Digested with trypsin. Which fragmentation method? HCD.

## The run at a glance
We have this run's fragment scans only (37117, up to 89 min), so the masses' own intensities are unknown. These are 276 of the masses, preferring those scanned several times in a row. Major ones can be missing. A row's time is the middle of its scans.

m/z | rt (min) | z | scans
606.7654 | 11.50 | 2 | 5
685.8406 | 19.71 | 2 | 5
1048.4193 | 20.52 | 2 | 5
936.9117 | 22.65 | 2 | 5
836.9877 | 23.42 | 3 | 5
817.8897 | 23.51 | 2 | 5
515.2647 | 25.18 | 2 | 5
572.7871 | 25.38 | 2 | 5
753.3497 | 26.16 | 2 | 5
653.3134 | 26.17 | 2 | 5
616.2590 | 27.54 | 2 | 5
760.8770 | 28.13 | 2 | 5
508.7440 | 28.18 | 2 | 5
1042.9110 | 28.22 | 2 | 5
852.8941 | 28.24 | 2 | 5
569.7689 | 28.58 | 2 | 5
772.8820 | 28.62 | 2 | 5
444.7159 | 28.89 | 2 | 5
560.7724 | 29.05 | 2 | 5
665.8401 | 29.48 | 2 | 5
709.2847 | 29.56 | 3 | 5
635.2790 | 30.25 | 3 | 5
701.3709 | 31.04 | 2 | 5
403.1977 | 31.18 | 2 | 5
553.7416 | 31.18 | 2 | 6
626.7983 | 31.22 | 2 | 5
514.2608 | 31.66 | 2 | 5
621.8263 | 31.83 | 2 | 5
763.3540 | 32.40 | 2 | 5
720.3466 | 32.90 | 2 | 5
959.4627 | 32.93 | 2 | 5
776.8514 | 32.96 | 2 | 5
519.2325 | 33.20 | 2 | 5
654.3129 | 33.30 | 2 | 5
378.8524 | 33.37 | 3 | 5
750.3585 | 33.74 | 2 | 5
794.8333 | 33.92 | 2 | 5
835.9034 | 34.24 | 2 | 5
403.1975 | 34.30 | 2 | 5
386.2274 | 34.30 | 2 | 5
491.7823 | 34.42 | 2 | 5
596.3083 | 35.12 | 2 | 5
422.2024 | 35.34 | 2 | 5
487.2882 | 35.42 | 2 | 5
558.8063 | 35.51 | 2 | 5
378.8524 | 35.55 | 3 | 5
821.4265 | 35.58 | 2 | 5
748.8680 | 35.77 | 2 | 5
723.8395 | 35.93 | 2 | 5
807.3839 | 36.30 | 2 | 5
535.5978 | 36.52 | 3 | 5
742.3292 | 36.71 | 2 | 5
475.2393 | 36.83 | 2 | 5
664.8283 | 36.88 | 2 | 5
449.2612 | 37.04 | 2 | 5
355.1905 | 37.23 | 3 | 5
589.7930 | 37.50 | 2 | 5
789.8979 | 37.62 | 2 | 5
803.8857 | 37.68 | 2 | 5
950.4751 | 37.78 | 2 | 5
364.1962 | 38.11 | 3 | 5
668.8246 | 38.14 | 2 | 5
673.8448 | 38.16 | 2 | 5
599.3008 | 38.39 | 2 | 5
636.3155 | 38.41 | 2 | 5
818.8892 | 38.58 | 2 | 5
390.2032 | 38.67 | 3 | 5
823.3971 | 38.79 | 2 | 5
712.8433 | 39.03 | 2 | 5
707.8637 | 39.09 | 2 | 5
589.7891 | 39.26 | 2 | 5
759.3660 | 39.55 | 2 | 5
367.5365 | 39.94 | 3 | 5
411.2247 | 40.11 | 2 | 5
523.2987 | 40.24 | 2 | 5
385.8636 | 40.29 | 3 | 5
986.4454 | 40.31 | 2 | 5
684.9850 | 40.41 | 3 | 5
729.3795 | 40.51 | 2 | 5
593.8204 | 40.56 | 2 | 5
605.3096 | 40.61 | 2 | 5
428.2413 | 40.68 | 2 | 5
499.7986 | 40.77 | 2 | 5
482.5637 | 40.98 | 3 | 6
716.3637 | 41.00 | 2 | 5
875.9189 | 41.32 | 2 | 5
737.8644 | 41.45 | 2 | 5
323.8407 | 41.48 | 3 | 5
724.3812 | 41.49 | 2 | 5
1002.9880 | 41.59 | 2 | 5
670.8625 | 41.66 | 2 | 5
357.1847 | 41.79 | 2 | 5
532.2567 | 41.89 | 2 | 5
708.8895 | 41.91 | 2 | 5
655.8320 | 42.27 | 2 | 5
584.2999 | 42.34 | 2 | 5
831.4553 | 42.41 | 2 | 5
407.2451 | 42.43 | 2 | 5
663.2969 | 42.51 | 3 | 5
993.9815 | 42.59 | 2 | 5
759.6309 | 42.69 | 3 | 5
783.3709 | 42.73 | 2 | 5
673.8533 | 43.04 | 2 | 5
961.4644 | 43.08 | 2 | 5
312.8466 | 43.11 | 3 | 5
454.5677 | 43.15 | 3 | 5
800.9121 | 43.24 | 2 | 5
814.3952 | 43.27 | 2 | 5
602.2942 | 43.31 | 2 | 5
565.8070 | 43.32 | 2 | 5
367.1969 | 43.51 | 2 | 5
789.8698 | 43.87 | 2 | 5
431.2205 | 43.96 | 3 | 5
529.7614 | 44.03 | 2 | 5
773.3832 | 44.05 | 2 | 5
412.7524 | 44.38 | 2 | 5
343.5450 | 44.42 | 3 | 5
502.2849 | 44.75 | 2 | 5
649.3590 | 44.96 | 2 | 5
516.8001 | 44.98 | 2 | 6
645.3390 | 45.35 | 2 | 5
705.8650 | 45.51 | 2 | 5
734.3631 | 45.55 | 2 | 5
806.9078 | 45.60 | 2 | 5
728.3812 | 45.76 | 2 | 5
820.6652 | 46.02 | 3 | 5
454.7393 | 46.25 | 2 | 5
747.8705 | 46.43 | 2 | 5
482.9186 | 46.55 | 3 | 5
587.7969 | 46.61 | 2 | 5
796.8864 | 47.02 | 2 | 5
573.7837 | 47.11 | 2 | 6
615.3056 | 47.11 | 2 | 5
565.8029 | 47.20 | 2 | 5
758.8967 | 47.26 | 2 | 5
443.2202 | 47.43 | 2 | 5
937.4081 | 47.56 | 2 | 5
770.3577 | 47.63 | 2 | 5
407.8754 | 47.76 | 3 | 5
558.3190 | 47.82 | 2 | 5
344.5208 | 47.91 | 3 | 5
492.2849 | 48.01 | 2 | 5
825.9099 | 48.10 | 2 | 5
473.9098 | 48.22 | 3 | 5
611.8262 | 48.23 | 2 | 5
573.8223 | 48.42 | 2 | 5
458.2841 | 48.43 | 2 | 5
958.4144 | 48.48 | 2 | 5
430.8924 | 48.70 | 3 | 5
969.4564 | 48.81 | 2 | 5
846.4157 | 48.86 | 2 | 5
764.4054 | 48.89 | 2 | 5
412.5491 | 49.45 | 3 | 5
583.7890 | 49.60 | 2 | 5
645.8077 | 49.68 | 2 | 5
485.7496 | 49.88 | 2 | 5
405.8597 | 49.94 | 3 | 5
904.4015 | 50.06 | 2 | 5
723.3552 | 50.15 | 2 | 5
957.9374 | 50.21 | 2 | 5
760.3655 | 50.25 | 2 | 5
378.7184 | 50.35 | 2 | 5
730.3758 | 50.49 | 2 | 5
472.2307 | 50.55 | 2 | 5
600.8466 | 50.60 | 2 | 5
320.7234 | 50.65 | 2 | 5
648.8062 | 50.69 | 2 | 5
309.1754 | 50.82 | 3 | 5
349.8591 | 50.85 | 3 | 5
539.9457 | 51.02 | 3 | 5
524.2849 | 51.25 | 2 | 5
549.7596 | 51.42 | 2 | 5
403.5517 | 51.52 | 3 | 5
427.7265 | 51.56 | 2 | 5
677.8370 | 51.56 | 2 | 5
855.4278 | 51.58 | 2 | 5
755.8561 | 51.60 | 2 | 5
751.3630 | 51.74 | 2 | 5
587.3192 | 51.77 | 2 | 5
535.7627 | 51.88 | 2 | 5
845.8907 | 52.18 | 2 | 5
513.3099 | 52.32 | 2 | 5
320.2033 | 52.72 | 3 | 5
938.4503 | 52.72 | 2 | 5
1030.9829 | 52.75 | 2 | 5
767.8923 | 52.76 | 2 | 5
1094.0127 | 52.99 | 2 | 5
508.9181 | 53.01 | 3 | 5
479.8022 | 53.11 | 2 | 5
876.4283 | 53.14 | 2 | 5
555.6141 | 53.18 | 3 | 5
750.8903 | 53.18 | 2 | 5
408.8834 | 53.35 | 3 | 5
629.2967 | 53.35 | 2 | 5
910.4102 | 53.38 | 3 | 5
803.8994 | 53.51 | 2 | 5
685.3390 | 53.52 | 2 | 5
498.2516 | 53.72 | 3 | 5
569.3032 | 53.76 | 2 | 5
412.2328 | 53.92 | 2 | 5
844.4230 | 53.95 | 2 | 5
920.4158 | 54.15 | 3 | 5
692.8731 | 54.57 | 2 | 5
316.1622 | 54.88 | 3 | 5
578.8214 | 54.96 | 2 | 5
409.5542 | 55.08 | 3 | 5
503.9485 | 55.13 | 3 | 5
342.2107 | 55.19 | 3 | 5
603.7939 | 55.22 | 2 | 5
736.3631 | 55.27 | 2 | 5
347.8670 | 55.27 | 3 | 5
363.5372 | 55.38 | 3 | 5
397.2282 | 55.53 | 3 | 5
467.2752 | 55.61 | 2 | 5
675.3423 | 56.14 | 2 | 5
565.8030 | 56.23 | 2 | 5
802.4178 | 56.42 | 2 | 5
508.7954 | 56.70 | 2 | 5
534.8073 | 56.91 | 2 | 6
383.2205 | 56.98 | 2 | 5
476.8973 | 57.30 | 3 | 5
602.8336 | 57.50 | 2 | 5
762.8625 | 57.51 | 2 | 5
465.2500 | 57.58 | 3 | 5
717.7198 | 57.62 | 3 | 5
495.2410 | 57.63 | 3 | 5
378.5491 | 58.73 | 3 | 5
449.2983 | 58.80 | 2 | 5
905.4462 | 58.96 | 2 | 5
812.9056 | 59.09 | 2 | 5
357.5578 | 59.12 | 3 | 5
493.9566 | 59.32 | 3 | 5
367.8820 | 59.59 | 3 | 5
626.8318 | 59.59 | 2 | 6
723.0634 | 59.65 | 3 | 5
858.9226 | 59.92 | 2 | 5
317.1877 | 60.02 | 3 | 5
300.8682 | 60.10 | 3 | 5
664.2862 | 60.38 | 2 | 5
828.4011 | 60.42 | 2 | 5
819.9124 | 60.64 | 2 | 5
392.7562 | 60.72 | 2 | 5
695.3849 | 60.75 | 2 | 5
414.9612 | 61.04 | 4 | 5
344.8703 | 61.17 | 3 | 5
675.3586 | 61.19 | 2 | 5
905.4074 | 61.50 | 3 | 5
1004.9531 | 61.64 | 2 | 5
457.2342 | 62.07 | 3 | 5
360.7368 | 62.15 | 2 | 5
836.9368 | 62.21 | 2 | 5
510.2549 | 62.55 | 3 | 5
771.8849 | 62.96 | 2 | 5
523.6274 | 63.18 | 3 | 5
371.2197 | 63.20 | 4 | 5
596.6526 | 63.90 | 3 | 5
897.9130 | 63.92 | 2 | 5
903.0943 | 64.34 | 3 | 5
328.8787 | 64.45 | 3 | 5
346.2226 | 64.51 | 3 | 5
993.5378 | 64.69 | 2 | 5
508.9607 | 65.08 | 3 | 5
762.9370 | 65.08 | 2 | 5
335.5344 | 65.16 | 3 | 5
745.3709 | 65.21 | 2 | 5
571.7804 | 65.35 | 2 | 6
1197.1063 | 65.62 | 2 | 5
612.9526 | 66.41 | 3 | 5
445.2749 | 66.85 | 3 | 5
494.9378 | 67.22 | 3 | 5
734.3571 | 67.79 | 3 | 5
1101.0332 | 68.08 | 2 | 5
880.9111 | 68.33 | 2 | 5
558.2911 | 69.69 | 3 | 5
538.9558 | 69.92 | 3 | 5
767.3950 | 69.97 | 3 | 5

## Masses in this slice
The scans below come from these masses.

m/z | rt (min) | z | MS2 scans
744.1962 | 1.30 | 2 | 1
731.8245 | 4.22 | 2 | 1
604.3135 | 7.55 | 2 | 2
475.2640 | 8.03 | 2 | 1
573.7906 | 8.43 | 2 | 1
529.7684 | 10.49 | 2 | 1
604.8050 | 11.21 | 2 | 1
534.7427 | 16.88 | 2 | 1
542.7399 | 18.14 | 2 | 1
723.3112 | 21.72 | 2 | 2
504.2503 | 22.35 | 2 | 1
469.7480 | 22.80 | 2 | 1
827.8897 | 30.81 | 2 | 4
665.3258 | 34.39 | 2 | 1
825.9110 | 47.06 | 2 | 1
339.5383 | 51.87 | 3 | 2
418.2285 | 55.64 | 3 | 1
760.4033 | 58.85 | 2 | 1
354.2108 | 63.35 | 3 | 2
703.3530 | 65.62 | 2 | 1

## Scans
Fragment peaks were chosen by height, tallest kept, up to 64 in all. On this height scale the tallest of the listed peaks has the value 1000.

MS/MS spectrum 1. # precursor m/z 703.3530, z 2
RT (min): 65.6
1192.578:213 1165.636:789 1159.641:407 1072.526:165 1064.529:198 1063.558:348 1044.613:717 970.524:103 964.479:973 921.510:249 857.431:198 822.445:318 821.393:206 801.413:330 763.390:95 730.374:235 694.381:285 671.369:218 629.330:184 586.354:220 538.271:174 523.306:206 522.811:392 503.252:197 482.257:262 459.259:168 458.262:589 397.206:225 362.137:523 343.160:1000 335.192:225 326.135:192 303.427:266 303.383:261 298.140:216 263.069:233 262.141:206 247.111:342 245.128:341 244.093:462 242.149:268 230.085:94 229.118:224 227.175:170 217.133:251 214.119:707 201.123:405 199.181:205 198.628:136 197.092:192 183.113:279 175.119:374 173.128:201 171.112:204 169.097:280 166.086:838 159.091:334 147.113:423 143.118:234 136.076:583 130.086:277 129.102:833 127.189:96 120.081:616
Best candidate: VNEVYATFFTSK (firm)
Explained peaks:
120.081 F immonium
129.102 y1-H2O
130.086 y1-NH3
136.076 Y immonium
147.113 y1
197.092 b2-NH3
214.119 b2
326.135 b3-NH3
335.192 y3
343.160 b3
482.257 y4
629.330 y5
730.374 y6
801.413 y7
964.479 y8
1063.558 y9
1192.578 y10

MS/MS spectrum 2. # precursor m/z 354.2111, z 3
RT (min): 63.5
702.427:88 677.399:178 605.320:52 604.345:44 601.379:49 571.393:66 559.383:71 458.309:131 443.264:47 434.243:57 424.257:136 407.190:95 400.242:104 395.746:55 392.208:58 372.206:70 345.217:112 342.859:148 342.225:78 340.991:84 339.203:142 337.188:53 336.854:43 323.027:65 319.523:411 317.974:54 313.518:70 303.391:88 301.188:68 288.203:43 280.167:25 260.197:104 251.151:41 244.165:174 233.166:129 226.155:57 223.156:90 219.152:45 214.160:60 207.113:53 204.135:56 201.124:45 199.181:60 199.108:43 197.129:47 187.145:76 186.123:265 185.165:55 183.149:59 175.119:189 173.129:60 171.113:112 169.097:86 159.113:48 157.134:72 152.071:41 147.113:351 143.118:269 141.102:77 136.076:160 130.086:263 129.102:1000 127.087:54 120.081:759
Best candidate: NVGLGFKTPK (firm)
Explained peaks:
120.081 F immonium
129.102 y1-H2O
130.086 y1-NH3
147.113 y1
186.123 a2
226.155 y2-H2O
244.165 y2
339.203 y6(2+)
345.217 y3
395.746 y7(2+)
424.257 y8(2+)
434.243 internal GFKT
677.399 y6

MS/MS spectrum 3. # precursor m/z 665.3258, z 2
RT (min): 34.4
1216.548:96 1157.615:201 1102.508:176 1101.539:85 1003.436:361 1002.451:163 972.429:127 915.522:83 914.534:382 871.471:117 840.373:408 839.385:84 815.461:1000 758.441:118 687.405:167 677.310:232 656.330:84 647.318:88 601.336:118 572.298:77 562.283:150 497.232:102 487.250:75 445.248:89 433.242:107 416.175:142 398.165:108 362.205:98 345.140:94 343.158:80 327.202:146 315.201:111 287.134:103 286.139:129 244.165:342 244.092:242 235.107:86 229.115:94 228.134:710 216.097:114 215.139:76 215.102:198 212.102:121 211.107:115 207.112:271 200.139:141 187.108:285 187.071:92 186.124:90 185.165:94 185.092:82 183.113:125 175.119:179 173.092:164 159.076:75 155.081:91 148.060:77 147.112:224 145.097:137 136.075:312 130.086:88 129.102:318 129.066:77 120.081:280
Best candidate: INVYYNEATGGK with an M+1 precursor (good)
Explained peaks:
129.102 y1-H2O
130.086 y1-NH3
136.075 Y immonium
147.112 y1
186.124 y2-H2O
187.108 y2-NH3
200.139 a2
211.107 b2-NH3
216.097 internal TGG
228.134 b2
287.134 internal ATGG
327.202 b3
362.205 y4
416.175 internal NEAT
433.242 y5
562.283 y6
839.385 y8
1002.451 y9

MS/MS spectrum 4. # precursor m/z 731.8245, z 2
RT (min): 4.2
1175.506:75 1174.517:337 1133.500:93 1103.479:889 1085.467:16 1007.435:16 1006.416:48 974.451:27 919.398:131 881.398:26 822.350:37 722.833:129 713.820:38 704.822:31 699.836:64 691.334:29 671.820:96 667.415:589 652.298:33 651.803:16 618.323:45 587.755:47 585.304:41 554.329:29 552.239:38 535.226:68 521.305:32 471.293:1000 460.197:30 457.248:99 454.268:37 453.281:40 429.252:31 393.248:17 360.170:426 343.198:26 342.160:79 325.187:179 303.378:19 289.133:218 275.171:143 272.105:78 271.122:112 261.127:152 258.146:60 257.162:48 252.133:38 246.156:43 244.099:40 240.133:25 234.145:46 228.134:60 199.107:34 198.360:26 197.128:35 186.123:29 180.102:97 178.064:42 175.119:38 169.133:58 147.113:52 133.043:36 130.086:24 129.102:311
Best candidate: C(+57.02)KAPSPTADC(+57.02)EAR (firm)
Explained peaks:
133.043 a1
175.119 y1
199.107 internal PT
246.156 y2
271.122 b2-H2O
272.105 b2-NH3
289.133 b2
342.160 b3-H2O
360.170 b3
460.197 y8(2+)
535.226 y4
552.239 y10(2+)
587.755 y11(2+)
651.803 y12(2+)
722.833 parent-H2O(2+)
822.350 y7
919.398 y8
1006.416 y9
1085.467 y10-H2O
1103.479 y10
1174.517 y11

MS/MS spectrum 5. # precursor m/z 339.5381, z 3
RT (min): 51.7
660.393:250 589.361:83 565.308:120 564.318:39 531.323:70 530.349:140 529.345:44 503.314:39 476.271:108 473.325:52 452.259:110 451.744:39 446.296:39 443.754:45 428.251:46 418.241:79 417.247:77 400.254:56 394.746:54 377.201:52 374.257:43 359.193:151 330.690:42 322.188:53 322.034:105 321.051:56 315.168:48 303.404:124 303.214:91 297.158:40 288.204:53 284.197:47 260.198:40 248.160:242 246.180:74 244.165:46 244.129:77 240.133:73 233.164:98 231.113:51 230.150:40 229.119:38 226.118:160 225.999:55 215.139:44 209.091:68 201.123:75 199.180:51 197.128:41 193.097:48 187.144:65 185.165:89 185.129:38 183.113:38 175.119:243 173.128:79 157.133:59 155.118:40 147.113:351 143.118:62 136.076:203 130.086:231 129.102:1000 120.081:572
Best candidate: IDKALVETK (firm)
Explained peaks:
129.102 y1-H2O
130.086 y1-NH3
147.113 y1
201.123 a2
229.119 b2
230.150 y2-H2O
248.160 y2
284.197 internal ALV
315.168 internal DKA
322.188 y6-NH3(2+)
359.193 y3-H2O
377.201 y3
394.746 y7(2+)
400.254 a4
428.251 b4
443.754 y8-NH3(2+)
452.259 y8(2+)
476.271 y4
589.361 y5
660.393 y6

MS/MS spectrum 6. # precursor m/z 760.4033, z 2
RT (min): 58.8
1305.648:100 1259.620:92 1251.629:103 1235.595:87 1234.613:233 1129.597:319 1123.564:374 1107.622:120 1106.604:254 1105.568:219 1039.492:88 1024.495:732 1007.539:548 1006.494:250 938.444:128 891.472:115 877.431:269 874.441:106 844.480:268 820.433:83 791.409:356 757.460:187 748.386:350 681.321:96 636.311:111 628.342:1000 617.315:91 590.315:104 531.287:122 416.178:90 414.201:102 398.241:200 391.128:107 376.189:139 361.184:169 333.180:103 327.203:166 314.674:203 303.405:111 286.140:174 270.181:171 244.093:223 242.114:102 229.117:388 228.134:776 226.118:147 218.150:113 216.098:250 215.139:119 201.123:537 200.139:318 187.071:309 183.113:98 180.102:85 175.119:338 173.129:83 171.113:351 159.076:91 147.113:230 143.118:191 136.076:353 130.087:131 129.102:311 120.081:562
Best candidate: GEVQVYSPEGTLLK (good)
Explained peaks:
129.102 y1-H2O
130.087 y1-NH3
136.076 Y immonium
147.113 y1
159.076 a2
187.071 b2
286.140 b3
414.201 b4
844.480 y8
1007.539 y9
1106.604 y10
Probable co-eluting peptide: AVVQVFEGTSGIDAK, 2+, precursor 760.91. Ions: b2 171.113, y2 218.150, b3 270.181, b4 398.241, y6 590.315, y8 748.386, y9 877.431, y10 1024.495, y11 1123.564, y12 1251.629

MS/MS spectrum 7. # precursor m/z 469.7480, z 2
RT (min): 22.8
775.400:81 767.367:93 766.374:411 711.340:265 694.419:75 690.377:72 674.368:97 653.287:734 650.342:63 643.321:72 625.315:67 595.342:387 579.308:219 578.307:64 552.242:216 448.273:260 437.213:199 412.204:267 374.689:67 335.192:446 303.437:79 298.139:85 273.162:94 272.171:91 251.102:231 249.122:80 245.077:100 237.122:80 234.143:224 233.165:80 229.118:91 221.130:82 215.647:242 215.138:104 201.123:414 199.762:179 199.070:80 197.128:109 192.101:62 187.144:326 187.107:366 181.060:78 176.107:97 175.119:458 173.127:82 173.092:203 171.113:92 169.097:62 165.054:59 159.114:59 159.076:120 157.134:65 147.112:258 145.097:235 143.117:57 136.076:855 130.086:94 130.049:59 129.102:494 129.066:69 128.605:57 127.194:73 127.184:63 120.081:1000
Best candidate: EDVFITSK (firm)
Explained peaks:
120.081 F immonium
129.102 y1-H2O
130.086 y1-NH3
147.112 y1
234.143 y2
245.077 b2
335.192 y3
448.273 y4
595.342 y5
694.419 y6
Probable co-eluting peptide: ATLTDFDR, 2+, precursor 469.73. Ions: b2 173.092, y1 175.119, y3 437.213, y4 552.242, y5 653.287, y6 766.374

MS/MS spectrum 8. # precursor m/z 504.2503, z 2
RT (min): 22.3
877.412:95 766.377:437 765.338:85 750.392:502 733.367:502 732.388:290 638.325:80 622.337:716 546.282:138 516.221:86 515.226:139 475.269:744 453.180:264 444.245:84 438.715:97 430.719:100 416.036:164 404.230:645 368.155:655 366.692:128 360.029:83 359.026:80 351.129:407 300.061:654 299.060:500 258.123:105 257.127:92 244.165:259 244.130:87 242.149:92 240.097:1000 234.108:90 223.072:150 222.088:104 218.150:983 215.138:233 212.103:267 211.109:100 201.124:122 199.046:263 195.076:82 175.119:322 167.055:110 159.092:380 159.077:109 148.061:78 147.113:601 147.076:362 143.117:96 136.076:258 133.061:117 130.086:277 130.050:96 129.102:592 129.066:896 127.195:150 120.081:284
Best candidate: EQQFAWAK (firm)
Explained peaks:
120.081 F immonium
129.102 y1-H2O
130.086 y1-NH3
147.113 y1
159.092 W immonium
201.124 y2-NH3
218.150 y2
240.097 b2-H2O
257.127 internal QQ
258.123 internal AW
368.155 b3-H2O
404.230 y3
475.269 y4
515.226 b4-H2O
622.337 y5
733.367 y6-NH3
750.392 y6

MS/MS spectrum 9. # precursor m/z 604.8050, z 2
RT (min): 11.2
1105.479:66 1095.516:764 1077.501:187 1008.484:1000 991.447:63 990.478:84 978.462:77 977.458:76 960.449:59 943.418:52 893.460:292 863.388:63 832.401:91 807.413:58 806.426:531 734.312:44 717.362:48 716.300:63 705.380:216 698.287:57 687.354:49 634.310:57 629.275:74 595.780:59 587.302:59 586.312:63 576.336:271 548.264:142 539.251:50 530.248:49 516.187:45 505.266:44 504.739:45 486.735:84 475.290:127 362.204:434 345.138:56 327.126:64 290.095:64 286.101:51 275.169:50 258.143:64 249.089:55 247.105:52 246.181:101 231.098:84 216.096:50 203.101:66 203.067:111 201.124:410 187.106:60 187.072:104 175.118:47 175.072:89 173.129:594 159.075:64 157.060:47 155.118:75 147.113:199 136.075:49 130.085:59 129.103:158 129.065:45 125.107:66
Best candidate: LSN(+0.98)STETISQK (firm)
Explained peaks:
129.103 y1-H2O
130.085 y1-NH3
147.113 y1
173.129 a2
175.072 internal SN(+0.98)-CO
201.124 b2
203.067 internal SN(+0.98)
203.101 internal TE-CO
216.096 internal SQ
231.098 internal TE
258.143 y2-NH3
275.169 y2
362.204 y3
475.290 y4
539.251 y10-H2O(2+)
548.264 y10(2+)
576.336 y5
705.380 y6
806.426 y7
893.460 y8
990.478 y9-H2O
1008.484 y9
1077.501 y10-H2O
1095.516 y10

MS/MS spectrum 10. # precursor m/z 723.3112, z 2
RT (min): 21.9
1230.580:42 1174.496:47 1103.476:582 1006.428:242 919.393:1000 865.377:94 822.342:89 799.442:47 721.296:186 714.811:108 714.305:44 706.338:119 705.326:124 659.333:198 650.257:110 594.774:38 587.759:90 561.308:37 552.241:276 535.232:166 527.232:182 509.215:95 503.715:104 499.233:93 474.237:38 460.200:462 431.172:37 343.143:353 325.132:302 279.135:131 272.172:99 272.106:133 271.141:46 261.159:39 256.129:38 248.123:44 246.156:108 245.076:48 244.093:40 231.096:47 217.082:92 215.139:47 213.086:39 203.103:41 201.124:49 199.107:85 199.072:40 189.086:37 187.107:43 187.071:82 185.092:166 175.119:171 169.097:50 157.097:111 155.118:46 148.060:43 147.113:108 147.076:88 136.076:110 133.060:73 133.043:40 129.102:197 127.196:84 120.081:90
Compared with scan 4, this peptide measures about 17.03 Da lighter. Recurring here: scan 4's y4, y7, y8, y8(2+), y9, y10, y10(2+) and y11(2+). Shifted by that mass: that scan's b2 to 272.106, b3 to 343.143.
Best candidate: C(+39.99)KAPSPTADC(+57.02)EAR (fair)
Explained peaks:
133.043 C(cam) immonium
157.097 internal PS-CO
169.097 internal AP
175.119 y1
185.092 internal PS
187.071 internal AD
199.107 internal PT
246.156 y2
256.129 internal APS
272.106 b2
325.132 b3-H2O
343.143 b3
460.200 y8(2+)
499.233 a5
503.715 y9(2+)
509.215 b5-H2O
527.232 b5
535.232 y4
552.241 y10(2+)
587.759 y11(2+)
650.257 y5
714.305 parent-H2O(2+)
721.296 y6
822.342 y7
919.393 y8
1006.428 y9
1103.476 y10

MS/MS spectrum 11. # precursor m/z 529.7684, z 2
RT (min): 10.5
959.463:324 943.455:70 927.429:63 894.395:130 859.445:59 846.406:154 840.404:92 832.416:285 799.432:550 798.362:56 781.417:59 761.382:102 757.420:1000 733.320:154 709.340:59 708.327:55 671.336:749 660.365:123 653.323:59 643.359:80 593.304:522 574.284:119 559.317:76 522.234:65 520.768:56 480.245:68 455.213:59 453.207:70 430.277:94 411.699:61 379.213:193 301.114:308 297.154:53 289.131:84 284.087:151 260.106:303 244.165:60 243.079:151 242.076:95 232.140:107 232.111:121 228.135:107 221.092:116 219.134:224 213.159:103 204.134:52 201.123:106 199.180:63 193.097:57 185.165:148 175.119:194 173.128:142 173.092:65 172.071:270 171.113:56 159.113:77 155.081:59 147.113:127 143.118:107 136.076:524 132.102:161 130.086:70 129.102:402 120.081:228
Best candidate: VC(+57.02)KPPGGGSSL (firm)
Explained peaks:
132.102 y1
172.071 internal GGG
201.123 y2-H2O
219.134 y2
232.111 a2
260.106 b2
411.699 b9-H2O(2+)
453.207 internal PPGGGS
455.213 b10-H2O(2+)
520.768 parent-H2O(2+)
574.284 y7
653.323 y8-H2O
671.336 y8
781.417 y9-H2O
799.432 y9
840.404 b9
927.429 b10
959.463 y10

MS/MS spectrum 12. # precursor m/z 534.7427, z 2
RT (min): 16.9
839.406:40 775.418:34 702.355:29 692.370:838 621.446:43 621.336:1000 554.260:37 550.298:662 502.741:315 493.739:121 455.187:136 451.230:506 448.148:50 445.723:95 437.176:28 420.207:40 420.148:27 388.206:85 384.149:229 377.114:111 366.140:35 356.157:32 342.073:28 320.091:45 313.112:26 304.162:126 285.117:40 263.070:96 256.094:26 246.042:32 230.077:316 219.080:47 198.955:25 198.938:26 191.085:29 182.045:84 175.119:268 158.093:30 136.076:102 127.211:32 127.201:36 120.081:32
Best candidate: GGDM(+15.99)AAVFER (firm)
Explained peaks:
120.081 F immonium
158.093 y1-NH3
175.119 y1
191.085 internal M(+15.99)A-CO
219.080 internal M(+15.99)A
230.077 b3
263.070 internal DM(+15.99)
304.162 y2
313.112 b4-CH4SO
320.091 internal GDM(+15.99)
377.114 b4
384.149 b5-CH4SO
388.206 y7-CH4SO(2+)
420.207 y7(2+)
448.148 b5
451.230 y3
455.187 b6-CH4SO
502.741 parent-CH4SO(2+)
550.298 y4
554.260 b7-CH4SO
621.336 y5
692.370 y6
839.406 y7

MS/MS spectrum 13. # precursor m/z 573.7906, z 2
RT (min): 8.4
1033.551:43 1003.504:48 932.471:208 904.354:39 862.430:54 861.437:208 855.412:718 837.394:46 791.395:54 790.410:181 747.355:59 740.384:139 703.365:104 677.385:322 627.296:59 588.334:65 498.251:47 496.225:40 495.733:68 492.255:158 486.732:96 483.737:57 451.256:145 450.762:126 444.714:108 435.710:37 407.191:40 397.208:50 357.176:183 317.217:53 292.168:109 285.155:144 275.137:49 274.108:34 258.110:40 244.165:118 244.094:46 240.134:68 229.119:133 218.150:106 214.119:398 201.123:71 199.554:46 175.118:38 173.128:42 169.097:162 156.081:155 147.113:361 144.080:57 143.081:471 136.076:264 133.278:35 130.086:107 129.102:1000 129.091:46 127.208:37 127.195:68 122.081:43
Best candidate: YKDLETSYK (firm)
Explained peaks:
129.102 y1-H2O
130.086 y1-NH3
136.076 Y immonium
147.113 y1
275.137 b2-NH3
292.168 b2
397.208 y3
407.191 b3
483.737 y8-NH3(2+)
492.255 y8(2+)
498.251 y4
627.296 y5
740.384 y6
837.394 b7
855.412 y7

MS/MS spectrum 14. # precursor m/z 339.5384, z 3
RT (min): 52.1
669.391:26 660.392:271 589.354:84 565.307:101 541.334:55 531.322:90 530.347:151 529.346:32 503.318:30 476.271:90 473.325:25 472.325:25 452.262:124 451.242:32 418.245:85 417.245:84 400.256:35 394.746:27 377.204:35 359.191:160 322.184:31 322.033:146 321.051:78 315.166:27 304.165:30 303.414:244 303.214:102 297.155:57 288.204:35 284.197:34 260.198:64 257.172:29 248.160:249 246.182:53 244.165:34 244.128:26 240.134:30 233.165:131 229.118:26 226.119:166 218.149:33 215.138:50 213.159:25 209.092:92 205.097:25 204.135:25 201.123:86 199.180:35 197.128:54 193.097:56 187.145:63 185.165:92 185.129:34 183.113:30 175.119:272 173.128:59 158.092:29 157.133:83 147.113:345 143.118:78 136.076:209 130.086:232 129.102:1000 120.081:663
Same precursor as scan 5 and at about the same time. Recurring here: scan 5's y1, y2, y3, y4, y5, y6, y7(2+) and y8(2+).
Best candidate: IDKALVETK (firm)
Explained peaks:
129.102 y1-H2O
130.086 y1-NH3
147.113 y1
201.123 a2
229.118 b2
248.160 y2
284.197 internal ALV
315.166 internal DKA
322.184 y6-NH3(2+)
359.191 y3-H2O
377.204 y3
394.746 y7(2+)
452.262 y8(2+)
476.271 y4
541.334 b5
589.354 y5
660.392 y6

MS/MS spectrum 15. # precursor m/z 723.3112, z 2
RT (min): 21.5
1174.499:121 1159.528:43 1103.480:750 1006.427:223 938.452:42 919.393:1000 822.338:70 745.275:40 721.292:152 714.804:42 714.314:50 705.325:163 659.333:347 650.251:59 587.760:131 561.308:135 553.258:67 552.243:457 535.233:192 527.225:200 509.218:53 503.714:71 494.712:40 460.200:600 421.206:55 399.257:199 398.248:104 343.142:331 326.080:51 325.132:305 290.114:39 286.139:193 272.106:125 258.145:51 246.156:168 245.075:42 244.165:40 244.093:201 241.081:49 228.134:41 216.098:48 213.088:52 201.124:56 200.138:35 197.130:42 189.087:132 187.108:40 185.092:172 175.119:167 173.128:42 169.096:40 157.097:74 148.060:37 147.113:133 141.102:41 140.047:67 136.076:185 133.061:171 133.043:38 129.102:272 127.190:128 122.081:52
Compared with scan 4, the neutral mass is about 17.03 Da lighter. Shared peaks include that scan's y4, y7, y8, y8(2+), y9, y10, y10(2+) and y11(2+). Shifted by that mass: that scan's b2 to 272.106, b3 to 343.142.
Best candidate: C(+39.99)KAPSPTADC(+57.02)EAR (fair)
Explained peaks:
133.043 C(cam) immonium
141.102 internal AP-CO
157.097 internal PS-CO
169.096 internal AP
175.119 y1
185.092 internal PS
200.138 internal KA
246.156 y2
272.106 b2
286.139 internal SPT
325.132 b3-H2O
343.142 b3
460.200 y8(2+)
494.712 y9-H2O(2+)
503.714 y9(2+)
509.218 b5-H2O
527.225 b5
535.233 y4
552.243 y10(2+)
587.760 y11(2+)
650.251 y5
714.804 parent-NH3(2+)
721.292 y6
822.338 y7
919.393 y8
1006.427 y9
1103.480 y10

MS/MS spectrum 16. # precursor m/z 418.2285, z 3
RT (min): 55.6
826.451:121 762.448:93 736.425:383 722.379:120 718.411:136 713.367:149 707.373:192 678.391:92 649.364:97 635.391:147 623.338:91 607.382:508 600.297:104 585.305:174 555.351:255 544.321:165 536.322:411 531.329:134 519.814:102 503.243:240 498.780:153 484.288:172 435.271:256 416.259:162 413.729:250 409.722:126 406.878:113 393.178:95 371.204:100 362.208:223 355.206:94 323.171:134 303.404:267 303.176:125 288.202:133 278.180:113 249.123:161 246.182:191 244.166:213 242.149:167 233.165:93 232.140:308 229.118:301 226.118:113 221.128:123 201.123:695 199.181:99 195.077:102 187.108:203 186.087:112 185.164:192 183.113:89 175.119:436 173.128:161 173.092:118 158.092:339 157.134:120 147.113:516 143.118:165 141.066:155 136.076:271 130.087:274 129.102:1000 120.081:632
Best candidate: NAAGIIQYM(+15.99)KK (firm)
Explained peaks:
129.102 y1-H2O
130.087 y1-NH3
136.076 Y immonium
147.113 y1
158.092 a2
186.087 b2
413.729 y6(2+)
498.780 y8(2+)
585.305 y4
649.364 y5-CH4SO
713.367 y5
762.448 y6-CH4SO
826.451 y6

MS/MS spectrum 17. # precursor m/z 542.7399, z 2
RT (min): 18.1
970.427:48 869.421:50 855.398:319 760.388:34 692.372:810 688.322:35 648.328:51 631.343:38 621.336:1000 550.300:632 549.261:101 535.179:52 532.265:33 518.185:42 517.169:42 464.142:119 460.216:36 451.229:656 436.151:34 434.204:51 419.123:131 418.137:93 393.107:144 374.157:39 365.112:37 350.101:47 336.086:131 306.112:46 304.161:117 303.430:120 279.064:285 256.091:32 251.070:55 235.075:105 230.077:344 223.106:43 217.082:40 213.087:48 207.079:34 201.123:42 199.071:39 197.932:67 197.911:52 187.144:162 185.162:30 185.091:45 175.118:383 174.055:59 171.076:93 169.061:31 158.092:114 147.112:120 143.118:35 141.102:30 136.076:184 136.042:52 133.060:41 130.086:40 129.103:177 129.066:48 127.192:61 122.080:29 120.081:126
Compared with scan 12, the neutral mass is about 15.99 Da heavier. Shared peaks include scan 12's b3, y1, y2, y3, y4, y5 and y6. Shifted by that mass: scan 12's b4 to 393.107, b5 to 464.142, y7 to 855.398.
Best candidate: GGDM(+31.99)AAVFER (good)
Explained peaks:
120.081 F immonium
158.092 y1-NH3
175.118 y1
207.079 internal M(+31.99)A-CO
230.077 b3
235.075 internal M(+31.99)A
251.070 internal DM(+31.99)-CO
279.064 internal DM(+31.99)
304.161 y2
306.112 internal M(+31.99)AA
336.086 internal GDM(+31.99)
350.101 internal DM(+31.99)A
365.112 a4
393.107 b4
434.204 y3-NH3
436.151 a5
451.229 y3
464.142 b5
517.169 b6-H2O
535.179 b6
550.300 y4
621.336 y5
692.372 y6
855.398 y7
970.427 y8

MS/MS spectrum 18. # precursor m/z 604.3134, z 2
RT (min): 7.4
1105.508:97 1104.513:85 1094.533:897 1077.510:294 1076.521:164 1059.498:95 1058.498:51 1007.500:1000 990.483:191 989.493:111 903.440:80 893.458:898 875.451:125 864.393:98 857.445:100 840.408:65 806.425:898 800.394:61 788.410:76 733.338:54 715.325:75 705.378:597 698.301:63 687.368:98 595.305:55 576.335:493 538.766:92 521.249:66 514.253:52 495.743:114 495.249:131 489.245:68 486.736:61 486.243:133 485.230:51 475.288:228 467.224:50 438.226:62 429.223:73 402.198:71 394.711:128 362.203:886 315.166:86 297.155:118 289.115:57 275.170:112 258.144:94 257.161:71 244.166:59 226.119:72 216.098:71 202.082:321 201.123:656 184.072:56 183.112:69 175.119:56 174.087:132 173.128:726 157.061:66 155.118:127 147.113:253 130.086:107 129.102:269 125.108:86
Compared with scan 9, the neutral mass is about 0.98 Da lighter. The peaks in common include scan 9's y1, y2, y3, y4, y5, y6, y7 and y8. Shifted by that mass: that scan's y9 to 1007.500, y10 to 1094.533.
Best candidate: LSNSTETISQK (firm)
Explained peaks:
129.102 y1-H2O
130.086 y1-NH3
147.113 y1
173.128 a2
174.087 internal SN-CO
183.112 b2-H2O
184.072 internal SN-H2O
201.123 b2
202.082 internal SN
216.098 internal SQ
257.161 y2-H2O
258.144 y2-NH3
275.170 y2
289.115 internal SNS
297.155 b3-H2O
315.166 b3
362.203 y3
394.711 y7-H2O(2+)
402.198 b4
438.226 y8-H2O(2+)
475.288 y4
495.249 y9-H2O(2+)
495.743 y9-NH3(2+)
538.766 y10-H2O(2+)
576.335 y5
595.305 parent-H2O(2+)
687.368 y6-H2O
705.378 y6
715.325 b7-H2O
733.338 b7
788.410 y7-H2O
806.425 y7
875.451 y8-H2O
893.458 y8
989.493 y9-H2O
990.483 y9-NH3
1007.500 y9
1076.521 y10-H2O
1077.510 y10-NH3
1094.533 y10

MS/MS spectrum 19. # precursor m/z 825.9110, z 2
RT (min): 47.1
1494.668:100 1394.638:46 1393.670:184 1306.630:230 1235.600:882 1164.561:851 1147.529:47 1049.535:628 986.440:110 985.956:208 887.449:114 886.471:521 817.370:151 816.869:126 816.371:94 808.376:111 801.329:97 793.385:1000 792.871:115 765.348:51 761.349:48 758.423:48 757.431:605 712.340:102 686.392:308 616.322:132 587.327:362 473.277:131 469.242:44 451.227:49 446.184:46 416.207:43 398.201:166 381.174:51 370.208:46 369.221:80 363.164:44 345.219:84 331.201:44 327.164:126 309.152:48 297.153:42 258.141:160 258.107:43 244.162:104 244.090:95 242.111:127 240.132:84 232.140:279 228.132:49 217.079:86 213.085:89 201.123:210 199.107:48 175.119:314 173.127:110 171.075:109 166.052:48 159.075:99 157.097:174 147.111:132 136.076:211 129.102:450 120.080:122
Best candidate: no confident match

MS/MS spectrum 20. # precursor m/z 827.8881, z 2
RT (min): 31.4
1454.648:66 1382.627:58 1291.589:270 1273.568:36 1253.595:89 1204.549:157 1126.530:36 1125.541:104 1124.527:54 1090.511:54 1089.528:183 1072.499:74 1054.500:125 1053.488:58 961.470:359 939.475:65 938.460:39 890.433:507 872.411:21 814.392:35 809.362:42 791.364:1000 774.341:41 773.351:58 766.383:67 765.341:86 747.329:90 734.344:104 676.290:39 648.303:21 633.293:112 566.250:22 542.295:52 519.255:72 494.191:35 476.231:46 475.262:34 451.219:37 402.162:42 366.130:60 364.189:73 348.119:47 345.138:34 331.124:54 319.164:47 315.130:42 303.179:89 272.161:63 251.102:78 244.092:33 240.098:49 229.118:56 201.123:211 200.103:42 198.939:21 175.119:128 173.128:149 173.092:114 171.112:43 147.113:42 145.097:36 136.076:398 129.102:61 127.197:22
Best candidate: SLYSDQAVGTNSEGAR (firm)
Explained peaks:
136.076 Y immonium
171.112 internal AV
173.128 a2
175.119 y1
200.103 internal QA
201.123 b2
244.092 internal DQ
251.102 internal YS
303.179 y3
315.130 internal DQA
331.124 internal SDQ
345.138 internal SEGA
348.119 internal YSD-H2O
364.189 b3
366.130 internal YSD
402.162 internal SDQA
451.219 b4
494.191 internal YSDQ
519.255 y5
566.250 b5
633.293 y6
676.290 b6-H2O
734.344 y7
747.329 b7-H2O
765.341 b7
773.351 y8-H2O
774.341 y8-NH3
791.364 y8
890.433 y9
961.470 y10
1072.499 y11-NH3
1089.528 y11
1204.549 y12
1273.568 y13-H2O
1291.589 y13
1454.648 y14

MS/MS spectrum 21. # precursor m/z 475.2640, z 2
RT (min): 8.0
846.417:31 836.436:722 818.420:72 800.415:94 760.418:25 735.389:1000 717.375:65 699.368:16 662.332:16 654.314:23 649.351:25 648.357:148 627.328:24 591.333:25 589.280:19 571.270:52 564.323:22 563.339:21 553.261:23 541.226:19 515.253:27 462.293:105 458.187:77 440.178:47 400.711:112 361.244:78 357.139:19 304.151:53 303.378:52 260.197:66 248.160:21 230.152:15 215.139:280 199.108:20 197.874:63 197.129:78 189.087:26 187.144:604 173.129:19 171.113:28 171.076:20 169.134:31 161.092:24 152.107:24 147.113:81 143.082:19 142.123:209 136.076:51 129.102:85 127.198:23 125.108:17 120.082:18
Best candidate: ITSGETTLK (firm)
Explained peaks:
129.102 y1-H2O
147.113 y1
161.092 internal TS-CO
171.076 internal TS-H2O
187.144 a2
189.087 internal TS
197.129 b2-H2O
215.139 b2
260.197 y2
361.244 y3
462.293 y4
571.270 b6-H2O
589.280 b6
591.333 y5
648.357 y6
717.375 y7-H2O
735.389 y7
818.420 y8-H2O
836.436 y8

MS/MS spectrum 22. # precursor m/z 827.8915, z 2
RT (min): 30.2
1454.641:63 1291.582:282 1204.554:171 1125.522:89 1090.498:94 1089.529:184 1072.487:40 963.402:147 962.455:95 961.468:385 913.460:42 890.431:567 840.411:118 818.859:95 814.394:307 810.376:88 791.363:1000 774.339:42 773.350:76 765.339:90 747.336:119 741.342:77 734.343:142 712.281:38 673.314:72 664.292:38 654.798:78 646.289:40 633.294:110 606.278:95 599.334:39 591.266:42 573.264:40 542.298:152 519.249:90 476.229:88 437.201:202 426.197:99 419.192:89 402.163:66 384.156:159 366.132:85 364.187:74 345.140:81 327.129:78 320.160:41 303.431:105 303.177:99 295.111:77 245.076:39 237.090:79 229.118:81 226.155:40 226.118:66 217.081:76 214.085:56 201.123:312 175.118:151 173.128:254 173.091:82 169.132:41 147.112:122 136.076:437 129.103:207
Same precursor as scan 20. Recurring here: scan 20's y7, y8, y9, y10, y11, y12, y13 and y14.
Best candidate: SLYSDQAVGTNSEGAR (firm)
Explained peaks:
136.076 Y immonium
173.128 a2
175.118 y1
201.123 b2
217.081 internal SE
303.177 y3
345.140 internal SEGA
364.187 b3
366.132 internal YSD
402.163 internal SDQA
437.201 y9-NH3(2+)
519.249 y5
633.294 y6
646.289 y13(2+)
734.343 y7
747.336 b7-H2O
765.339 b7
773.350 y8-H2O
774.339 y8-NH3
791.363 y8
890.431 y9
961.468 y10
1089.529 y11
1204.554 y12
1291.582 y13
1454.641 y14

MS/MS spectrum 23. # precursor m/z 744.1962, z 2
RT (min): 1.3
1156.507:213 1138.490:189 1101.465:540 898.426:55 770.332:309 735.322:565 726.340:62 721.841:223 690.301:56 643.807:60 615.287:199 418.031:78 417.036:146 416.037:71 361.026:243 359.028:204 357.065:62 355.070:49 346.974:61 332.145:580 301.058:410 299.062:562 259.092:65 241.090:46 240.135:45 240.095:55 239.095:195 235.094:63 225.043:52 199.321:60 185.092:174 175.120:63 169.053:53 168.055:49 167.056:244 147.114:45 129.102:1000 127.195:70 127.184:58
Best candidate: no reliable match

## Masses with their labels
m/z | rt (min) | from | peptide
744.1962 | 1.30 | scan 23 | unassigned
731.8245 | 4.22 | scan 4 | C(+57.02)KAPSPTADC(+57.02)EAR
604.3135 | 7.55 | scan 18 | LSNSTETISQK
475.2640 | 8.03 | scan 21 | ITSGETTLK
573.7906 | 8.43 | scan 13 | YKDLETSYK
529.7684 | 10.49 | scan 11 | VC(+57.02)KPPGGGSSL
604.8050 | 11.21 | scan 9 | LSN(+0.98)STETISQK
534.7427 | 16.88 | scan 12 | GGDM(+15.99)AAVFER
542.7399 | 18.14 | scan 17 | GGDM(+31.99)AAVFER
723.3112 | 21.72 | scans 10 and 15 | C(+39.99)KAPSPTADC(+57.02)EAR (uncertain)
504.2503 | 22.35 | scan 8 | EQQFAWAK
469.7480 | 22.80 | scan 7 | EDVFITSK
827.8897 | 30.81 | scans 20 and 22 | SLYSDQAVGTNSEGAR
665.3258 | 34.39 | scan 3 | INVYYNEATGGK with an M+1 precursor
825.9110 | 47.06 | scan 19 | unassigned
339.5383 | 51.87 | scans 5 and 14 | IDKALVETK
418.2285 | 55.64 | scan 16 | NAAGIIQYM(+15.99)KK
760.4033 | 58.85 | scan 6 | GEVQVYSPEGTLLK
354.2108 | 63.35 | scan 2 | NVGLGFKTPK
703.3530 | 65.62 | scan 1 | VNEVYATFFTSK